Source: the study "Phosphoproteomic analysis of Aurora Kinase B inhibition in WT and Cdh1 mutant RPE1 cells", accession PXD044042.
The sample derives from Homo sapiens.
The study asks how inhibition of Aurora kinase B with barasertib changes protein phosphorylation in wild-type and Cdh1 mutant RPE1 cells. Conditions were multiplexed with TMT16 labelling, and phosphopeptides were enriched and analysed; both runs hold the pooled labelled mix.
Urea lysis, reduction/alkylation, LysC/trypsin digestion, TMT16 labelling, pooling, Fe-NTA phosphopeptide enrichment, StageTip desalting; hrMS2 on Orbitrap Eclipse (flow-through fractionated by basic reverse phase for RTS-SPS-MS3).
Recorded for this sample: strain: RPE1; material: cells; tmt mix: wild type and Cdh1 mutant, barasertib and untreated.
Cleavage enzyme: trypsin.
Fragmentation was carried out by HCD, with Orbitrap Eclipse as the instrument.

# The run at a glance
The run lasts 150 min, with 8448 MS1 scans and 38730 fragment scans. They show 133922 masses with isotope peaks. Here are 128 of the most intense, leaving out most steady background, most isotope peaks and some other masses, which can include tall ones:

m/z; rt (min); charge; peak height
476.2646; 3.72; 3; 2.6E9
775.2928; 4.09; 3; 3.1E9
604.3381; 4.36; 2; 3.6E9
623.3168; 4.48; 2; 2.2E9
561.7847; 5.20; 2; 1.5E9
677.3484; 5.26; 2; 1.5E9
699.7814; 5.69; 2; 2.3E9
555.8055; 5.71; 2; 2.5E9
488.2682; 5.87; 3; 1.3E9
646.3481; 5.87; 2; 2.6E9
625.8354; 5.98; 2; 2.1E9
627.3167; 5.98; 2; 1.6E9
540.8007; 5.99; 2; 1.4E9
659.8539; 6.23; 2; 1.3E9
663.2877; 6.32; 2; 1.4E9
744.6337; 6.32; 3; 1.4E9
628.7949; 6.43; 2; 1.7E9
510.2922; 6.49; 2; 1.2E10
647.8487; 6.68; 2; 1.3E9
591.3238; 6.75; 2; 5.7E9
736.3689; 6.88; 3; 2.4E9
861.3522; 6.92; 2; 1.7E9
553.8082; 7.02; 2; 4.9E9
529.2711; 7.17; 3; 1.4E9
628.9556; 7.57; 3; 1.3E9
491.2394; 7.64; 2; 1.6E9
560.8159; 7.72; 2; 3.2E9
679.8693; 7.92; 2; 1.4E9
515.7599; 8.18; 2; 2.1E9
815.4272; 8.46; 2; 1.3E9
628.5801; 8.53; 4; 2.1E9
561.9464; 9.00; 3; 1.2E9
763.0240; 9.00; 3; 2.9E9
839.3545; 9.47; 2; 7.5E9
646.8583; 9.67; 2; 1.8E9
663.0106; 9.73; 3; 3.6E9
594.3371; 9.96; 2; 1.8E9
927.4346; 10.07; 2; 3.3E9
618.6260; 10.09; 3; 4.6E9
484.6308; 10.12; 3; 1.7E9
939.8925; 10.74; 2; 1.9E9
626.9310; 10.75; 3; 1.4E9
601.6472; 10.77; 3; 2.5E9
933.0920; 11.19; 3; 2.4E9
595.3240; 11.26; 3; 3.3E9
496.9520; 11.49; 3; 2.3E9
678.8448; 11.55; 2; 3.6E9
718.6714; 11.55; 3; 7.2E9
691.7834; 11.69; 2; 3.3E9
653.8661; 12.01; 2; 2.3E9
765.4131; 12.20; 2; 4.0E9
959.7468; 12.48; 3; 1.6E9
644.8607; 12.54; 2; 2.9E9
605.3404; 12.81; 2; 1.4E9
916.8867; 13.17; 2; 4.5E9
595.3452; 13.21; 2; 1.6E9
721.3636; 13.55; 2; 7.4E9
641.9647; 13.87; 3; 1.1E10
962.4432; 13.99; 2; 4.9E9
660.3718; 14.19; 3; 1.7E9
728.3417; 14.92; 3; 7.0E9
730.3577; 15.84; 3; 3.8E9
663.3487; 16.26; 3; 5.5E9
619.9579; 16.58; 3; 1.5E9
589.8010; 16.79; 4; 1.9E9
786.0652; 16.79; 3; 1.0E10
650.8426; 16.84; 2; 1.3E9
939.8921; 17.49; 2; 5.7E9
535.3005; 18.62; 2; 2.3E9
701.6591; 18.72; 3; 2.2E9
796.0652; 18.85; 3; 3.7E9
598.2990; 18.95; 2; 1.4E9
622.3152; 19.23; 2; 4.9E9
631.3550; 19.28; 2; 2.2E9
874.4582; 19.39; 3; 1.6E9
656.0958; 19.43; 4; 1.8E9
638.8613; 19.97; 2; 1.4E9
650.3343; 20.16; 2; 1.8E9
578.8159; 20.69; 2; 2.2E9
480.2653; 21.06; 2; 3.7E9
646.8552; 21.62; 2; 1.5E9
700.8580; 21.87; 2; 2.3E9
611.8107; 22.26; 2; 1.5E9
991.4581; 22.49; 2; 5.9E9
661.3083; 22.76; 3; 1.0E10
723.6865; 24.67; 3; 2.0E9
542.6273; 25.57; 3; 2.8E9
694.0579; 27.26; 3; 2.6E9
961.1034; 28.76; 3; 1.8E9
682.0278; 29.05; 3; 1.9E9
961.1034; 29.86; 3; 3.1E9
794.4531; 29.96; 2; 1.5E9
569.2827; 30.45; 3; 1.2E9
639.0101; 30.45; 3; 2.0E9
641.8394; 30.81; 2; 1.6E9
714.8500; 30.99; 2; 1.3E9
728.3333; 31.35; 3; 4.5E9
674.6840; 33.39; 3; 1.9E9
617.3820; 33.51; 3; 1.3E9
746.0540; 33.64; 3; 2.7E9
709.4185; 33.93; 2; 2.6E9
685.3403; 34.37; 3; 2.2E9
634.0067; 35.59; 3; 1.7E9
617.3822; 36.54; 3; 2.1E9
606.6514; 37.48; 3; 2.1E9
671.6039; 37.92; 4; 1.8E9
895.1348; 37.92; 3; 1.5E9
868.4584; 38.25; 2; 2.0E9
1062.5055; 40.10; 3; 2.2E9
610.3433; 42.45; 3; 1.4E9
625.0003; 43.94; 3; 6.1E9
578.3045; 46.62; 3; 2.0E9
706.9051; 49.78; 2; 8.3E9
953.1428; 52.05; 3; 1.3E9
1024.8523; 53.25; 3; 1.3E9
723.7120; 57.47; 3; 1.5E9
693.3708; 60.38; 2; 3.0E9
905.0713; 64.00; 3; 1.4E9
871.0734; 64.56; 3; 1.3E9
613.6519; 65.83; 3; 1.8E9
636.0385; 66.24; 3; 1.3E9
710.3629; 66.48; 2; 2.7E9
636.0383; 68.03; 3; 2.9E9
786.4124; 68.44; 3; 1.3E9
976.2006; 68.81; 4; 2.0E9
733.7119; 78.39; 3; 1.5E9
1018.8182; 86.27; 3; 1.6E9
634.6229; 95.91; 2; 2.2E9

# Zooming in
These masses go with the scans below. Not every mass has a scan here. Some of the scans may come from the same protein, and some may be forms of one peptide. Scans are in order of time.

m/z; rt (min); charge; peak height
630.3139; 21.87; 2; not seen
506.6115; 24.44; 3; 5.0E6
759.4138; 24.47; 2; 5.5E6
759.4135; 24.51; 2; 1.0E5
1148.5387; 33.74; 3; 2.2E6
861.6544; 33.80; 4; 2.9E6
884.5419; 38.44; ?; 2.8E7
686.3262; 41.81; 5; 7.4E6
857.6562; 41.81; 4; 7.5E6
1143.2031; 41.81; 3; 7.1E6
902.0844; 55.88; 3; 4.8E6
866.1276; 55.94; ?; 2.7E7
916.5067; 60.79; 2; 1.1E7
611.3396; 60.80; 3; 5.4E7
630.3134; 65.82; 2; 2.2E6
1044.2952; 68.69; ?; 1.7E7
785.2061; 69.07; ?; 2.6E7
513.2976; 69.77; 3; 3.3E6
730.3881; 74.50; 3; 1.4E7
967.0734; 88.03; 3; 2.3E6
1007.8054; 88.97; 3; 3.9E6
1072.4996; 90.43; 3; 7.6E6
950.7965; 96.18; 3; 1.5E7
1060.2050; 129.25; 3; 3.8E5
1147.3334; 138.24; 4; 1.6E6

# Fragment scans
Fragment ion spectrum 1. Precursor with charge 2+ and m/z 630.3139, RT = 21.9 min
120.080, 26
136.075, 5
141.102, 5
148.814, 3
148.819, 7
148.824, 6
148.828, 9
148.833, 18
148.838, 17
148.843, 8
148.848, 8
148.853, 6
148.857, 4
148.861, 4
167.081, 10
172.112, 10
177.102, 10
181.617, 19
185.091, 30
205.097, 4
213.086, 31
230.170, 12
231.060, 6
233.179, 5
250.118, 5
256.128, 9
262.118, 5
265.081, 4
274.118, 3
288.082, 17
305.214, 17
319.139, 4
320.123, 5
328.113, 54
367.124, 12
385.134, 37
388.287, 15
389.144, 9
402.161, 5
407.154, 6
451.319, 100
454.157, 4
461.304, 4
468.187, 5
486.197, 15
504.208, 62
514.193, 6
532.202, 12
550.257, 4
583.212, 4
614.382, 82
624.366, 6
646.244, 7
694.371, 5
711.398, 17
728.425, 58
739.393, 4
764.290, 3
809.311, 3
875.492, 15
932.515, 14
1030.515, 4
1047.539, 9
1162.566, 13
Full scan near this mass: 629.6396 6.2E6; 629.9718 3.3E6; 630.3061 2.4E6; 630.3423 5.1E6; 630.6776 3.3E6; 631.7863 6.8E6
Match: (ac)-AASS(ph)LEQK(tmtpro) [medium, 65%]; alternatively (ac)-AAS(ph)SLEQK(tmtpro) [very low, 20%]; alternatively other [very low, 15%]
Positional isomers that this scan does not fully resolve.
Protein: Dual specificity mitogen-activated protein kinase kinase 7 (MAP2K7, O14733)
Ions assigned under the best match: 451.319 [y1 +K(tmtpro)], 185.091 [b2 +(ac)-AA], 809.311 [b7], 167.081 [b2-H2O], 305.214 [cleaved tag]

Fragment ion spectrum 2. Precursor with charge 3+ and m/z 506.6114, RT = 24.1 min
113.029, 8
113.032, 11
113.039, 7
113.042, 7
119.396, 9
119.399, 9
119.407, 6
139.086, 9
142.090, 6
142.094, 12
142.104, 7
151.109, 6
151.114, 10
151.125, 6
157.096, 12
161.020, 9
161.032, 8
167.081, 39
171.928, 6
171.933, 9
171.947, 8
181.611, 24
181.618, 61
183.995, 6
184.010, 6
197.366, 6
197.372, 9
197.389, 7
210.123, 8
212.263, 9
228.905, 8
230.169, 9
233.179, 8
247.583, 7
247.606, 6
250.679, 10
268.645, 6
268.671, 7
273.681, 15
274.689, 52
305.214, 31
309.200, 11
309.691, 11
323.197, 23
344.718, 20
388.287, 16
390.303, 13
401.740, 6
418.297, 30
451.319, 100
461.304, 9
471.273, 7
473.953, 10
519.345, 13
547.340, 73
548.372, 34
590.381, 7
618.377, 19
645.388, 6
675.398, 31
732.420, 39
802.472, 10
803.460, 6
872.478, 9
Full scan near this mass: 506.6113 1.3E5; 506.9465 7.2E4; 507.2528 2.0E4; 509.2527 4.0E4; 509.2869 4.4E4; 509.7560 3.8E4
Match: (tmtpro)-LEAGGAS(ph)PK(tmtpro) [high, 99%]
Protein: Uncharacterized protein C6orf47 (C6orf47, O95873)
Ions assigned: 451.319 [y1 +K(tmtpro)], 548.372 [y2 +P], 274.689 [y2++], 418.297 [b1 +(tmtpro)-L], 547.340 [b2 +E], 618.377 [b3 +A], 675.398 [b4 +G], 732.420 [b5 +G], 803.460 [b6 +A], 309.200 [y3-H3PO4++], 344.718 [y4-H3PO4++], 802.472 [y6-H3PO4], 401.740 [y6-H3PO4++], 872.478 [b7-H3PO4], 390.303 [a1], 519.345 [a2], 590.381 [a3], 473.953 [precursor-H3PO4+++], 305.214 [cleaved tag]

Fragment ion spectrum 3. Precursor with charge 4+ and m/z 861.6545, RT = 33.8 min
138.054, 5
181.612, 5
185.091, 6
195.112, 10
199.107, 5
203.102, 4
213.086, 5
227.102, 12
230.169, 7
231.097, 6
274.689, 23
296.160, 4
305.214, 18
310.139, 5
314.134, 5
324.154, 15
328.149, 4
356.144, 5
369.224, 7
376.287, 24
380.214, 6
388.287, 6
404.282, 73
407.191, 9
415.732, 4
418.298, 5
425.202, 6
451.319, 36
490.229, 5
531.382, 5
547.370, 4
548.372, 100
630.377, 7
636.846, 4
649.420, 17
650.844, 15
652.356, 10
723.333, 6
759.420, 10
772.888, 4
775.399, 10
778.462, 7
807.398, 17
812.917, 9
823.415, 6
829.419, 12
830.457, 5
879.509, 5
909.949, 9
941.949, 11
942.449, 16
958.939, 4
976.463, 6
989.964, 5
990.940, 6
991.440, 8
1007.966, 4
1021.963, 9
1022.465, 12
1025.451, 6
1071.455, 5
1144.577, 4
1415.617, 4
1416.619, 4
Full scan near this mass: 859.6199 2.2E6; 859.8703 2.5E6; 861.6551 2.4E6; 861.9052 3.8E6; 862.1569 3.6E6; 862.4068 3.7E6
Match: (tmtpro)-VPEEAAQDRPM(ox)S(ph)PGDC(cam)PPETTETPK(tmtpro) [high, 99%]
Protein: Probable splicing factor YJU2B (YJU2B, P13994)
Ions assigned: 451.319 [y1 +K(tmtpro)], 548.372 [y2 +P], 274.689 [y2++], 649.420 [y3 +T], 778.462 [y4 +E], 879.509 [y5 +T], 652.356 [y9++], 404.282 [b1 +(tmtpro)-V], 630.377 [b3 +PE], 759.420 [b4 +E], 830.457 [b5 +A], 1144.577 [b8 +AQD], 650.844 [b9++ +R], 772.888 [b11++ +PM(ox)], 990.940 [b15++], 807.398 [b12-H3PO4++], 941.949 [b15-H3PO4++], 1021.963 [b16-H3PO4++], 376.287 [a1], 185.091 [internal TT-H2O], 195.112 [internal PP], 199.107 [internal TP], 203.102 [internal TT], 213.086 [internal ET-H2O], 227.102 [internal PE], 231.097 [internal ET], 310.139 [internal PET-H2O], 324.154 [internal PPE], 328.149 [internal PET], 356.144 [internal PEE], 425.202 [internal PPET], 305.214 [cleaved tag], 942.449 [b15-H3PO4++ isotope], 991.440 [b15++ isotope], 1022.465 [b16-H3PO4++ isotope]

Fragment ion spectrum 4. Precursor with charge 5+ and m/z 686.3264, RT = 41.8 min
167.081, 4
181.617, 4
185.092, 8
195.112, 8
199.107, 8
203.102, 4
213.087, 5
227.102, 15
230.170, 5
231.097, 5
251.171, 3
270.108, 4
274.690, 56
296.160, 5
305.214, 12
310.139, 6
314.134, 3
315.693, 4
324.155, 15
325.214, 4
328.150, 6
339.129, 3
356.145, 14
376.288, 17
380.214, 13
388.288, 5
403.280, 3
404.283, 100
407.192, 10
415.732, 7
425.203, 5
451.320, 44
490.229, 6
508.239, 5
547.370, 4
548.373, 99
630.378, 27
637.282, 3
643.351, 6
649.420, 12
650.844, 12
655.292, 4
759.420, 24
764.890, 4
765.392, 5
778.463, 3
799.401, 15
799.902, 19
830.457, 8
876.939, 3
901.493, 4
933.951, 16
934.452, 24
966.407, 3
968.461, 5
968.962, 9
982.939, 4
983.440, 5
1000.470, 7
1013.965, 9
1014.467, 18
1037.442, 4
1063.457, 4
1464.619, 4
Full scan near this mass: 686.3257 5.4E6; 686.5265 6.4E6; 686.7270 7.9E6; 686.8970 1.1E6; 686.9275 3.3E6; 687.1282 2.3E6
Against scan 3, the neutral mass is about 15.99 Da lighter. The peaks in common include that scan's b4, b5, b9++, y1, y2, y2++, y3 and y4. Moved by the same mass, divided by the ion's charge: scan 3's b11++ to 764.890, b15++ to 982.939.
Match: (tmtpro)-VPEEAAQDRPMS(ph)PGDC(cam)PPETTETPK(tmtpro) [high, 99%]
Protein: Probable splicing factor YJU2B (YJU2B, P13994)
Ions assigned: 451.320 [y1 +K(tmtpro)], 548.373 [y2 +P], 274.690 [y2++], 649.420 [y3 +T], 325.214 [y3++], 778.463 [y4 +E], 404.283 [b1 +(tmtpro)-V], 630.378 [b3 +PE], 759.420 [b4 +E], 830.457 [b5 +A], 901.493 [b6 +A], 650.844 [b9++ +QDR], 764.890 [b11++ +PM], 982.939 [b15++], 643.351 [y9-H2O++], 799.401 [b12-H3PO4++], 933.951 [b15-H3PO4++], 1013.965 [b16-H3PO4++], 376.288 [a1], 185.092 [internal TT-H2O], 195.112 [internal PP], 199.107 [internal TP], 203.102 [internal TT], 213.087 [internal ET-H2O], 227.102 [internal PE], 231.097 [internal ET], 270.108 [internal PGD], 310.139 [internal PET-H2O], 324.155 [internal PPE], 328.150 [internal PET], 356.145 [internal PEE], 425.203 [internal PPET], 655.292 [internal PPETTE], 305.214 [cleaved tag], 765.392 [b11++ isotope], 799.902 [b12-H3PO4++ isotope], 934.452 [b15-H3PO4++ isotope], 983.440 [b15++ isotope], 1014.467 [b16-H3PO4++ isotope]

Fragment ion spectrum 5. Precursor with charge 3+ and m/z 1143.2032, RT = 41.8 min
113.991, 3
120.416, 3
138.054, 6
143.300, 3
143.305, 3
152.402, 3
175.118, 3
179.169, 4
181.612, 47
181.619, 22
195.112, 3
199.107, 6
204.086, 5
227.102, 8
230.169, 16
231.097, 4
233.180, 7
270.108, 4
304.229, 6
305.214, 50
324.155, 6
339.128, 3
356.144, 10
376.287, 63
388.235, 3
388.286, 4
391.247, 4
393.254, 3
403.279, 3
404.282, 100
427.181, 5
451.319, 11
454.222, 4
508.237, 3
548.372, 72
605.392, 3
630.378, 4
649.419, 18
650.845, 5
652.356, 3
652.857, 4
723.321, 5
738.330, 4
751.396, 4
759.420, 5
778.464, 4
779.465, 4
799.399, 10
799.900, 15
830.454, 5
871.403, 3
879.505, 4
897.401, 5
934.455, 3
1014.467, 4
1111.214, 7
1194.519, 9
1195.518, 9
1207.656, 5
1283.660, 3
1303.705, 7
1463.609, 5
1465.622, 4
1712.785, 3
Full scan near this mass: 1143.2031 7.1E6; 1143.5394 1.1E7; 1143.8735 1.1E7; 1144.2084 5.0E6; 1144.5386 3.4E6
Same neutral mass as scan 4, in a different charge state and at about the same time. Recurring here: that scan's b3, b4, b5, b9++, y1, y2, y3 and y4.
Match: (tmtpro)-VPEEAAQDRPMS(ph)PGDC(cam)PPETTETPK(tmtpro) [high, 99%]
Protein: Probable splicing factor YJU2B (YJU2B, P13994)
Ions assigned: 451.319 [y1 +K(tmtpro)], 548.372 [y2 +P], 649.419 [y3 +T], 778.464 [y4 +E], 879.505 [y5 +T], 1303.705 [y9], 652.356 [y9++], 404.282 [b1 +(tmtpro)-V], 630.378 [b3 +PE], 759.420 [b4 +E], 830.454 [b5 +A], 650.845 [b9++], 1283.660 [b9-NH3], 799.399 [b12-H3PO4++], 376.287 [a1], 195.112 [internal PP], 199.107 [internal TP], 227.102 [internal PE], 231.097 [internal ET], 270.108 [internal PGD], 324.155 [internal PPE], 356.144 [internal PEE], 427.181 [internal PEEA], 305.214 [cleaved tag], 652.857 [y9++ isotope], 779.465 [y4 isotope], 799.900 [b12-H3PO4++ isotope]

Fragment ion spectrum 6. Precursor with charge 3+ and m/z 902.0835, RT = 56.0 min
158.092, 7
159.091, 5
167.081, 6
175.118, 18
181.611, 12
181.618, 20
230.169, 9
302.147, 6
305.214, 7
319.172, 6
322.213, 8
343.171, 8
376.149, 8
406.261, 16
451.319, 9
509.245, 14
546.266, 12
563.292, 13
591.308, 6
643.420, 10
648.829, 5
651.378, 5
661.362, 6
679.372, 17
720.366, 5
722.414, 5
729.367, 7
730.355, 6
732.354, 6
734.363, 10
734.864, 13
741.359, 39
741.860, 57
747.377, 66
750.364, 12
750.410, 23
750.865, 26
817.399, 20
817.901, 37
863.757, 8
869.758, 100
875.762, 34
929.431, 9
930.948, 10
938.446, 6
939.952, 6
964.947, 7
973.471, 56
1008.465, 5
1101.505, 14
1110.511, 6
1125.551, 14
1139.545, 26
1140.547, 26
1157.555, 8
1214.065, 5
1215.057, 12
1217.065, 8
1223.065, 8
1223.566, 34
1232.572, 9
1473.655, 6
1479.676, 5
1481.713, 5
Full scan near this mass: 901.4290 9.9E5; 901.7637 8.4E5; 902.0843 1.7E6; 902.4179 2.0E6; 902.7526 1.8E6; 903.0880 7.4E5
Match: (tmtpro)-TWSAPYDGERPS(ph)PEPSPFGSR [high, 99%]
Protein: FHF complex subunit HOOK-interacting protein 1B (FHIP1B, Q8N612)
Ions assigned: 175.118 [y1 +R], 319.172 [y3 +GS], 563.292 [y5 +PF], 747.377 [y7 +PS], 973.471 [y9 +PE], 406.261 [b1 +(tmtpro)-T], 679.372 [b3 +WS], 750.410 [b4 +A], 1125.551 [b7 +PYD], 734.363 [b10++ +GER], 158.092 [y1-NH3], 302.147 [y3-NH3], 546.266 [y5-NH3], 729.367 [y7-H2O], 730.355 [y7-NH3], 1139.545 [y11-H3PO4], 1481.713 [y14-H3PO4], 741.359 [y14-H3PO4++], 661.362 [b3-H2O], 817.399 [b12-H3PO4++], 651.378 [a3], 722.414 [a4], 343.171 [internal GER], 376.149 [internal PYD], 159.091 [immonium W], 305.214 [cleaved tag], 734.864 [b10++ isotope], 741.860 [y14-H3PO4++ isotope], 817.901 [b12-H3PO4++ isotope], 1140.547 [y11-H3PO4 isotope]

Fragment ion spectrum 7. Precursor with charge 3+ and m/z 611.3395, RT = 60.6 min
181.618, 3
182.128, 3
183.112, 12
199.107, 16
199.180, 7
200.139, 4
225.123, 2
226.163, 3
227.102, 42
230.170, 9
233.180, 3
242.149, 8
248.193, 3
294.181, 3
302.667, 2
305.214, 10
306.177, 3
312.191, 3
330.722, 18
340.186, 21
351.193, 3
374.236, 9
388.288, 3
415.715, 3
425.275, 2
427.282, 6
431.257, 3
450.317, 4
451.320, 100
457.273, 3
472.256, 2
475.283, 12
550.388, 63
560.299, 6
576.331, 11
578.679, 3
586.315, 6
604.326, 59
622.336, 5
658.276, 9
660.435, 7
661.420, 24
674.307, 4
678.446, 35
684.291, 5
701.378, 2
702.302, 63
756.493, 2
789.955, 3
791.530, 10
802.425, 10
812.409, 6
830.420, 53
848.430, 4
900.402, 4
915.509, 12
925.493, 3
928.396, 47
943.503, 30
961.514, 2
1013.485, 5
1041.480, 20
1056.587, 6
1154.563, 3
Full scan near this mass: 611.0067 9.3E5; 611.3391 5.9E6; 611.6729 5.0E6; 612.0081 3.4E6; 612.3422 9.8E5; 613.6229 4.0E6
Match: (tmtpro)-S(ph)TEPELIQVK(tmtpro) [fairly high, 85%]; alternatively (tmtpro)-ST(ph)EPELIQVK(tmtpro) [very low, 15%]
Positional isomers that this scan does not fully resolve.
Protein: Neutral amino acid transporter B(0) (SLC1A5, Q15758)
Ions assigned under the best match: 451.320 [y1 +K(tmtpro)], 226.163 [y1++], 550.388 [y2 +V], 678.446 [y3 +Q], 791.530 [y4 +I], 702.302 [b3 +(tmtpro)-S(ph)TE], 928.396 [b5 +PE], 1041.480 [b6 +L], 1154.563 [b7 +I], 660.435 [y3-H2O], 661.420 [y3-NH3], 475.283 [b2-H3PO4], 604.326 [b3-H3PO4], 684.291 [b3-H2O], 701.378 [b4-H3PO4], 830.420 [b5-H3PO4], 943.503 [b6-H3PO4], 1056.587 [b7-H3PO4], 674.307 [a3], 900.402 [a5], 1013.485 [a6], 578.679 [precursor-H3PO4+++], 199.107 [internal EP-CO], 227.102 [internal EP], 242.149 [internal IQ], 340.186 [internal PEL], 305.214 [cleaved tag]

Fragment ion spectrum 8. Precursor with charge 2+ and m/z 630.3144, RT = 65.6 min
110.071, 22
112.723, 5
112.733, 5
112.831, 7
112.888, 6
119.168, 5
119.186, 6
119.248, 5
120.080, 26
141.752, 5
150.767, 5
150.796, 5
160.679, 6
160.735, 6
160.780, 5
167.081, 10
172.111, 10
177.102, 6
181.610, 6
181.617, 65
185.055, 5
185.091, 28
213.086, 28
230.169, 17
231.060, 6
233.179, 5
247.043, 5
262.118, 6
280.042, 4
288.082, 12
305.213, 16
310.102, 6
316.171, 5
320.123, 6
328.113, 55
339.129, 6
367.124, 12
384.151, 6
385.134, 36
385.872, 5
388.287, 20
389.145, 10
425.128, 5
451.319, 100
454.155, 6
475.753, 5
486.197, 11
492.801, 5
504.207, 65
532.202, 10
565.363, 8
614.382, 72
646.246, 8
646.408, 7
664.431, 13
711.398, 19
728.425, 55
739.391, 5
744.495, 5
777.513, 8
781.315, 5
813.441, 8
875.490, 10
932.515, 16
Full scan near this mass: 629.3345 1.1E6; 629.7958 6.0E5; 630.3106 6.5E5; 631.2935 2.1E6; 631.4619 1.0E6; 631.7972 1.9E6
Match: (ac)-AASS(ph)LEQK(tmtpro) [medium, 70%]; alternatively (ac)-AAS(ph)SLEQK(tmtpro) [very low, 15%]; alternatively other [very low, 15%]
Positional isomers that this scan does not fully resolve.
Protein: Dual specificity mitogen-activated protein kinase kinase 7 (MAP2K7, O14733)
Ions assigned under the best match: 451.319 [y1 +K(tmtpro)], 185.091 [b2 +(ac)-AA], 167.081 [b2-H2O], 305.213 [cleaved tag]

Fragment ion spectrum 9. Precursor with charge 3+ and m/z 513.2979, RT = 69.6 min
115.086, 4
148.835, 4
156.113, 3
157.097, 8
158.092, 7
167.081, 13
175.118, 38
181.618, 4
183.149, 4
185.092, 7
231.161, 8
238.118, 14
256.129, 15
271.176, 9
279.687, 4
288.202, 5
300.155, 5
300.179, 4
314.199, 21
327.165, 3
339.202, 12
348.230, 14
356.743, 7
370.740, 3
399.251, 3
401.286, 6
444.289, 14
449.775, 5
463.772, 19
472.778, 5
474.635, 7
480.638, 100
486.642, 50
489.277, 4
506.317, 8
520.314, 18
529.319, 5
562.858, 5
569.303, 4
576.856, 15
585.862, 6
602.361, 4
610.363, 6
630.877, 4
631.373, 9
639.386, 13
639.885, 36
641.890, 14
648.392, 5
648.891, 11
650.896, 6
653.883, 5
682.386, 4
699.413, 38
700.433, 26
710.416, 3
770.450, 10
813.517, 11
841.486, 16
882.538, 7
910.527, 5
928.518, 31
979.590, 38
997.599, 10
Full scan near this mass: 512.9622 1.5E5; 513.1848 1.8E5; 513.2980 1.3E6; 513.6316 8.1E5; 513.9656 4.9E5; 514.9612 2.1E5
Match: (tmtpro)-RPS(ph)LGELLLR [high, 99%]
Protein: FHF complex subunit HOOK-interacting protein 1B (FHIP1B, Q8N612)
Ions assigned: 175.118 [y1 +R], 288.202 [y2 +L], 401.286 [y3 +L], 700.433 [y6 +GEL], 813.517 [y7 +L], 231.161 [b1++ +(tmtpro)-R], 279.687 [b2++ +P], 569.303 [b7++], 682.386 [b9++ +LL], 158.092 [y1-NH3], 271.176 [y2-NH3], 882.538 [y8-H3PO4], 979.590 [y9-H3PO4], 314.199 [b3-H3PO4++], 370.740 [b4-H3PO4++], 399.251 [b5-H3PO4++], 463.772 [b6-H3PO4++], 520.314 [b7-H3PO4++], 576.856 [b8-H3PO4++], 480.638 [precursor-H3PO4+++], 300.155 [internal LGE]

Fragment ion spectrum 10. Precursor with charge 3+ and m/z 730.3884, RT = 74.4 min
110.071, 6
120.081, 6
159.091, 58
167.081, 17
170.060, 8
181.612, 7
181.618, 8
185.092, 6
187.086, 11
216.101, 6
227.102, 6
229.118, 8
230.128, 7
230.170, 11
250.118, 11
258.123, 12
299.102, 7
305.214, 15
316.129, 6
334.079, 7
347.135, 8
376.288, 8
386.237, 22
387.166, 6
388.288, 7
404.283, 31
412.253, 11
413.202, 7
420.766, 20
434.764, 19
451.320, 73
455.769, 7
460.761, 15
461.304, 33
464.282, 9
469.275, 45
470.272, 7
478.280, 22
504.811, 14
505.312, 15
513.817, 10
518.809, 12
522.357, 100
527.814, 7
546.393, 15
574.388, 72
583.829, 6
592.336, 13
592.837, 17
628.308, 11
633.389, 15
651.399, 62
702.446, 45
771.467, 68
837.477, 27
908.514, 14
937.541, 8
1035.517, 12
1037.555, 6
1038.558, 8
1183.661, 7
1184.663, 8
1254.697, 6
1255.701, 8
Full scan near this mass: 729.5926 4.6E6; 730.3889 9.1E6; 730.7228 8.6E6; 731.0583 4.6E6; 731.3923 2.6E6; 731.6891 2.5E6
Match: (tmtpro)-VGLQS(ph)PSVEAWEAK(tmtpro) [high, 99%]
Protein: Cullin-9 (CUL9, Q8IWT3)
Ions assigned: 451.320 [y1 +K(tmtpro)], 522.357 [y2 +A], 651.399 [y3 +E], 837.477 [y4 +W], 908.514 [y5 +A], 1037.555 [y6 +E], 404.283 [b1 +(tmtpro)-V], 461.304 [b2 +G], 574.388 [b3 +L], 702.446 [b4 +Q], 633.389 [y3-H2O], 771.467 [b5-H3PO4], 1035.517 [b7-H2O], 1183.661 [b9-H3PO4], 1254.697 [b10-H3PO4], 376.288 [a1], 546.393 [a3], 167.081 [internal PS-H2O], 185.092 [internal PS], 229.118 [internal VE], 230.128 [internal AW-CO], 258.123 [internal AW], 316.129 [internal WE], 387.166 [internal EAW], 413.202 [internal PSVE], 159.091 [immonium W], 305.214 [cleaved tag], 1038.558 [y6 isotope], 1184.663 [b9-H3PO4 isotope], 1255.701 [b10-H3PO4 isotope]

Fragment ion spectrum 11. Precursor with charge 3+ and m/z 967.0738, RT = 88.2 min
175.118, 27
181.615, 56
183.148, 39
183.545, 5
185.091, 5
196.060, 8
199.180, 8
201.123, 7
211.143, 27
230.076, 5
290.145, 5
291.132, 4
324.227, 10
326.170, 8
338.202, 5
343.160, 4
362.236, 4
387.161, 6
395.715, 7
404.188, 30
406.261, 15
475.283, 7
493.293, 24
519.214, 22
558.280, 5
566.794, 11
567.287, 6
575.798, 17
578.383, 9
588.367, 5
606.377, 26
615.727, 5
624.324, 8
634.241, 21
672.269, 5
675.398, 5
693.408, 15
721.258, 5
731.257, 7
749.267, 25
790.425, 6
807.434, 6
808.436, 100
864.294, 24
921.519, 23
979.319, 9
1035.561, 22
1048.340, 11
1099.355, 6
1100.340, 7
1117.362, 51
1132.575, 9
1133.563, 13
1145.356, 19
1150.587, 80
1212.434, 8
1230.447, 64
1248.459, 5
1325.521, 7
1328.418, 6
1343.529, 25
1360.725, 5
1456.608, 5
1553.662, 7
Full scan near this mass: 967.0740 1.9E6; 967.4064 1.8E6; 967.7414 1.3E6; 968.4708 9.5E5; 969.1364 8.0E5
Match: (tmtpro)-TSLSDLNDPIILS(ph)S(ph)DDDDDNDR [high, 99%]
Protein: Sentrin-specific protease 6 (SENP6, Q9GZR1)
Ions assigned: 175.118 [y1 +R], 290.145 [y2 +D], 404.188 [y3 +N], 519.214 [y4 +D], 634.241 [y5 +D], 749.267 [y6 +D], 864.294 [y7 +D], 979.319 [y8 +D], 406.261 [b1 +(tmtpro)-T], 493.293 [b2 +S], 606.377 [b3 +L], 693.408 [b4 +S], 808.436 [b5 +D], 921.519 [b6 +L], 1035.561 [b7 +N], 1150.587 [b8 +D], 1360.725 [b10 +PI], 387.161 [y3-NH3], 731.257 [y6-H2O], 1048.340 [y9-H3PO4], 1328.418 [y11-H3PO4], 721.258 [y12-H3PO4++], 475.283 [b2-H2O], 588.367 [b3-H2O], 675.398 [b4-H2O], 790.425 [b5-H2O], 1132.575 [b8-H2O], 1133.563 [b8-NH3], 578.383 [a3], 183.148 [internal PI-CO], 201.123 [internal SL], 211.143 [internal PI], 230.076 [internal ND], 324.227 [internal PII], 326.170 [internal DPI], 343.160 [internal DLN]

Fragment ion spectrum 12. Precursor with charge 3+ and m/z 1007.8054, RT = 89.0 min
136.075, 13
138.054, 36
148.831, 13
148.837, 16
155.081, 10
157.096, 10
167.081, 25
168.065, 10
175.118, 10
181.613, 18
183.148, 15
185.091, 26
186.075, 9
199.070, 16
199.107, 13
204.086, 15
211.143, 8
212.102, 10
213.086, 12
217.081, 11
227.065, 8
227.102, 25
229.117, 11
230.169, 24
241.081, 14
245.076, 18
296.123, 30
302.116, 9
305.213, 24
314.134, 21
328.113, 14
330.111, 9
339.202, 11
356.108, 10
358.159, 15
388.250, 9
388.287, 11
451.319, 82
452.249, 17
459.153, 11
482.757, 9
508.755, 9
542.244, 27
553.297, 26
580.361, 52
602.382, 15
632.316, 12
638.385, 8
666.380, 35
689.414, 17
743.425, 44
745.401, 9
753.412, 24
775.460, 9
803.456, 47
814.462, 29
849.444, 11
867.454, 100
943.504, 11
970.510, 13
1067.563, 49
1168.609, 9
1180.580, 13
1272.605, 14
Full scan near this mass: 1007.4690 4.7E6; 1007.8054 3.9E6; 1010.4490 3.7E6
Match: (tmtpro)-M(ox)TLSNPSELDELMS(ph)EEAYEK(tmtpro) selected as M+1 [high, 99%]
Protein: Glycine cleavage system H protein, mitochondrial (GCSH, P23434)
Ions assigned: 451.319 [y1 +K(tmtpro)], 580.361 [y2 +E], 743.425 [y3 +Y], 814.462 [y4 +A], 943.504 [y5 +E], 452.249 [b1 +(tmtpro)-M(ox)], 553.297 [b2 +T], 666.380 [b3 +L], 753.412 [b4 +S], 867.454 [b5 +N], 1180.580 [b8 +PSE], 1272.605 [y8-H3PO4], 602.382 [b3-CH4SO], 689.414 [b4-CH4SO], 803.456 [b5-CH4SO], 849.444 [b5-H2O], 638.385 [a3], 296.123 [internal PSE-H2O], 314.134 [internal PSE], 358.159 [internal ELD], 542.244 [internal PSELD], 136.075 [immonium Y], 305.213 [cleaved tag]

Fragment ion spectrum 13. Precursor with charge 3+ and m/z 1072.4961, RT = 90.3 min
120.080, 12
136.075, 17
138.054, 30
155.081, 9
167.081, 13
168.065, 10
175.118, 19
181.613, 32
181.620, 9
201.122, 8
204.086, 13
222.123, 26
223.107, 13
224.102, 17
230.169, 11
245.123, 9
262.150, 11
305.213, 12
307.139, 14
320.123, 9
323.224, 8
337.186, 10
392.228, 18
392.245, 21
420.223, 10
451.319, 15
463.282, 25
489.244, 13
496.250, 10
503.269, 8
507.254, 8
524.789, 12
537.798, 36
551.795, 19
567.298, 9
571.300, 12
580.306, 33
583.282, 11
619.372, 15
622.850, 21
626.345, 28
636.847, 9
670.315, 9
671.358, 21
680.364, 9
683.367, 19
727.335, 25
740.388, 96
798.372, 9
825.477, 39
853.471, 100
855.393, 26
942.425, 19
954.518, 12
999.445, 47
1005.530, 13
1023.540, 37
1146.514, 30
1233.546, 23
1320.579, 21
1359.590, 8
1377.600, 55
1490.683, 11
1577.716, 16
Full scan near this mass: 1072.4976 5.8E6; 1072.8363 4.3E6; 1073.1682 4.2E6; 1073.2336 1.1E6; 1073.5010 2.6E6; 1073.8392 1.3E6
Match: none found

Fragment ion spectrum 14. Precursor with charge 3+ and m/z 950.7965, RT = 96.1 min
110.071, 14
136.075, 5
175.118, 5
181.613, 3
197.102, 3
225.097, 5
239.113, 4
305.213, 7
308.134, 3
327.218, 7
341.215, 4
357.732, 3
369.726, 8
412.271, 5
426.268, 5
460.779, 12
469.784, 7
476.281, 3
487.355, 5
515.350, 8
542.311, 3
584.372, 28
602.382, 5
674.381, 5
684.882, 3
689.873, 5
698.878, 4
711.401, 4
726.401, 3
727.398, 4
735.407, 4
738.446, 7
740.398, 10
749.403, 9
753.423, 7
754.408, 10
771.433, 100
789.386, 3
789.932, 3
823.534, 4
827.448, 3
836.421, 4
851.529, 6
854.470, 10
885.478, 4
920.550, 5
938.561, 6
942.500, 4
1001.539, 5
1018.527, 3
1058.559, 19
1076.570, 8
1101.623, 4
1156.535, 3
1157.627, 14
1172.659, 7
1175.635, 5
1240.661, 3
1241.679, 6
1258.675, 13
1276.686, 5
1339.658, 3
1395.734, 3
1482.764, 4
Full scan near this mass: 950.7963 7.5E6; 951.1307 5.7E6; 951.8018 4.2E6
Match: unidentified

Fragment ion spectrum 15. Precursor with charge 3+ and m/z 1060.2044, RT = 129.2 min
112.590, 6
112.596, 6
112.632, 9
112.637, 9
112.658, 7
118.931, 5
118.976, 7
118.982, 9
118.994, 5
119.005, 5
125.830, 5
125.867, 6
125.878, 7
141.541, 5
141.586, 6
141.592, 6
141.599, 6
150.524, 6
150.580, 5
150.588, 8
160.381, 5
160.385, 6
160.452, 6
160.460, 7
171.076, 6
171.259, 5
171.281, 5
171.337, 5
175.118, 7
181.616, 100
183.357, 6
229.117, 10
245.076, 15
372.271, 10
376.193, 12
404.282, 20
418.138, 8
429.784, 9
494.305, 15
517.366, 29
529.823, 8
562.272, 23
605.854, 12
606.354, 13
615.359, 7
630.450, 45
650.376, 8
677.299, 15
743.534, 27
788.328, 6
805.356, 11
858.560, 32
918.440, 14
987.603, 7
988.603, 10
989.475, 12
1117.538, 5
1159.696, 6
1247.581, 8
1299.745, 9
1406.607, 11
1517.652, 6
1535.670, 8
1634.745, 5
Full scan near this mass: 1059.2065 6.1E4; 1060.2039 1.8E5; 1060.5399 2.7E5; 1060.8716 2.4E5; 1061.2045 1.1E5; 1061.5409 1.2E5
Match: (tmtpro)-VLILDEATSALDVQC(cam)EQALQDWNSR [high, 99%]
Protein: Antigen peptide transporter 2 (TAP2, Q03519)
Ions assigned: 175.118 [y1 +R], 376.193 [y3 +NS], 562.272 [y4 +W], 677.299 [y5 +D], 805.356 [y6 +Q], 918.440 [y7 +L], 989.475 [y8 +A], 1117.538 [y9 +Q], 1406.607 [y11 +C(cam)E], 404.282 [b1 +(tmtpro)-V], 517.366 [b2 +L], 630.450 [b3 +I], 743.534 [b4 +L], 858.560 [b5 +D], 987.603 [b6 +E], 1159.696 [b8 +AT], 788.328 [y6-NH3], 1517.652 [y12-NH3], 1299.745 [b10-H2O], 229.117 [internal LD], 245.076 [internal DE], 418.138 [internal QC(cam)E]

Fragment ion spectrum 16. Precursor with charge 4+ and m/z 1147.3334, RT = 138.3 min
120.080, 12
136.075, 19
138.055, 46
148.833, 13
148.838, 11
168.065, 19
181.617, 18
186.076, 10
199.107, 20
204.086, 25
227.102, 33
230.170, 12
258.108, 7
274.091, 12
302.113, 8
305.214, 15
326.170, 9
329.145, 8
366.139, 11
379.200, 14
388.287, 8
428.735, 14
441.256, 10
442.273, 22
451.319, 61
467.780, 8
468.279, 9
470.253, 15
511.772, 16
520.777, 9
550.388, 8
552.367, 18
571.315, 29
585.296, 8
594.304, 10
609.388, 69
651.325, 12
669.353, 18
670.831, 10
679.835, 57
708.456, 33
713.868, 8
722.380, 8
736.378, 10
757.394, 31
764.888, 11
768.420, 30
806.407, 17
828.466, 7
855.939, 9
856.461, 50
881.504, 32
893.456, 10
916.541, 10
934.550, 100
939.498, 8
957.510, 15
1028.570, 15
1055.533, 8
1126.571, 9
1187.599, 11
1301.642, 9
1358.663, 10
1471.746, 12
Match: (tmtpro)-HEWVTTENGIGTVGISNFAQEALGDVVYC(cam)SLPEVGTK(tmtpro) [fairly high, 90%]
Protein: Glycine cleavage system H protein, mitochondrial (GCSH, P23434)
Ions assigned: 451.319 [y1 +K(tmtpro)], 552.367 [y2 +T], 609.388 [y3 +G], 708.456 [y4 +V], 934.550 [y6 +PE], 467.780 [y6++], 442.273 [b1 +(tmtpro)-H], 571.315 [b2 +E], 757.394 [b3 +W], 379.200 [b3++], 856.461 [b4 +V], 428.735 [b4++], 957.510 [b5 +T], 1187.599 [b7 +TE], 594.304 [b7++], 1301.642 [b8 +N], 651.325 [b8++], 1358.663 [b9 +G], 679.835 [b9++], 1471.746 [b10 +I], 736.378 [b10++], 764.888 [b11++ +G], 893.456 [b14++ +TVG], 916.541 [y6-H2O], 1126.571 [y18-NH3++], 939.498 [b5-H2O], 470.253 [b5-H2O++], 520.777 [b6-H2O++], 585.296 [b7-H2O++], 670.831 [b9-H2O++], 806.407 [b12-H2O++], 855.939 [b13-H2O++], 828.466 [a4], 199.107 [internal PE-CO], 227.102 [internal PE], 258.108 [internal QE], 326.170 [internal PEV], 329.145 [internal AQE], 120.080 [immonium F], 136.075 [immonium Y], 305.214 [cleaved tag], 468.279 [y6++ isotope]

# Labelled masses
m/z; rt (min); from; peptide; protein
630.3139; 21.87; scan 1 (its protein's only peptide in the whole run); (ac)-AASS(ph)LEQK(tmtpro) (site uncertain); MAP2K7 (rests on one peptide)
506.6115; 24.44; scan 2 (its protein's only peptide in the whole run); (tmtpro)-LEAGGAS(ph)PK(tmtpro); C6orf47 (rests on one peptide)
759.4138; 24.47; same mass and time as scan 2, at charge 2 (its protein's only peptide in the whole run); (tmtpro)-LEAGGAS(ph)PK(tmtpro); C6orf47 (rests on one peptide)
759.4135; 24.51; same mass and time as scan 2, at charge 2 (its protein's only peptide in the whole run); (tmtpro)-LEAGGAS(ph)PK(tmtpro); C6orf47 (rests on one peptide)
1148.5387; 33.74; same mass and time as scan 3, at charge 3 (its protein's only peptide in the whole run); (tmtpro)-VPEEAAQDRPM(ox)S(ph)PGDC(cam)PPETTETPK(tmtpro); YJU2B (rests on one peptide)
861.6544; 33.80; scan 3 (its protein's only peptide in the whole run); (tmtpro)-VPEEAAQDRPM(ox)S(ph)PGDC(cam)PPETTETPK(tmtpro); YJU2B (rests on one peptide)
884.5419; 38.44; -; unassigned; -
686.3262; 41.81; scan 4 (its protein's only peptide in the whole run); (tmtpro)-VPEEAAQDRPMS(ph)PGDC(cam)PPETTETPK(tmtpro); YJU2B (rests on one peptide)
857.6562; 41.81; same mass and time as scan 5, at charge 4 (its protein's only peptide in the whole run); (tmtpro)-VPEEAAQDRPMS(ph)PGDC(cam)PPETTETPK(tmtpro); YJU2B (rests on one peptide)
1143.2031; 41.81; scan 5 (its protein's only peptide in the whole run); (tmtpro)-VPEEAAQDRPMS(ph)PGDC(cam)PPETTETPK(tmtpro); YJU2B (rests on one peptide)
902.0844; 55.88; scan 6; (tmtpro)-TWSAPYDGERPS(ph)PEPSPFGSR; FHIP1B
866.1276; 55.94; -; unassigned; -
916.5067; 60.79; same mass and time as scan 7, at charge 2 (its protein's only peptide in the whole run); (tmtpro)-S(ph)TEPELIQVK(tmtpro) (site uncertain); SLC1A5 (rests on one peptide)
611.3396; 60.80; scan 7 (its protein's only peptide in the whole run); (tmtpro)-S(ph)TEPELIQVK(tmtpro) (site uncertain); SLC1A5 (rests on one peptide)
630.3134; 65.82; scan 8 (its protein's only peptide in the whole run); (ac)-AASS(ph)LEQK(tmtpro) (site uncertain); MAP2K7 (rests on one peptide)
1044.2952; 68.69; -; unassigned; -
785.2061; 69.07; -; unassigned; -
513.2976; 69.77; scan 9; (tmtpro)-RPS(ph)LGELLLR; FHIP1B
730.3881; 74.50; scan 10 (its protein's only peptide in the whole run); (tmtpro)-VGLQS(ph)PSVEAWEAK(tmtpro); CUL9 (rests on one peptide)
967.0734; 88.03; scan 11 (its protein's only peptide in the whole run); (tmtpro)-TSLSDLNDPIILS(ph)S(ph)DDDDDNDR; SENP6 (rests on one peptide)
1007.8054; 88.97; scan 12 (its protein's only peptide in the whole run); (tmtpro)-M(ox)TLSNPSELDELMS(ph)EEAYEK(tmtpro) selected as M+1; GCSH (rests on one peptide)
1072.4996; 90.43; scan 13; unassigned; -
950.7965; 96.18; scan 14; unassigned; -
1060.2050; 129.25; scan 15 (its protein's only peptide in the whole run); (tmtpro)-VLILDEATSALDVQC(cam)EQALQDWNSR; TAP2 (rests on one peptide)
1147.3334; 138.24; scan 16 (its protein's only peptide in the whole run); (tmtpro)-HEWVTTENGIGTVGISNFAQEALGDVVYC(cam)SLPEVGTK(tmtpro); GCSH (rests on one peptide)

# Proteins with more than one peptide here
- Scans 6 and 9: 2 peptides of FHF complex subunit HOOK-interacting protein 1B (FHIP1B, Q8N612). These scans cover residues 571-591 and 857-866 of its 972 residues.
- Scans 12 and 16: 2 peptides of Glycine cleavage system H protein, mitochondrial (GCSH, P23434). These scans cover residues 57-93 and 147-166 of its 173 residues.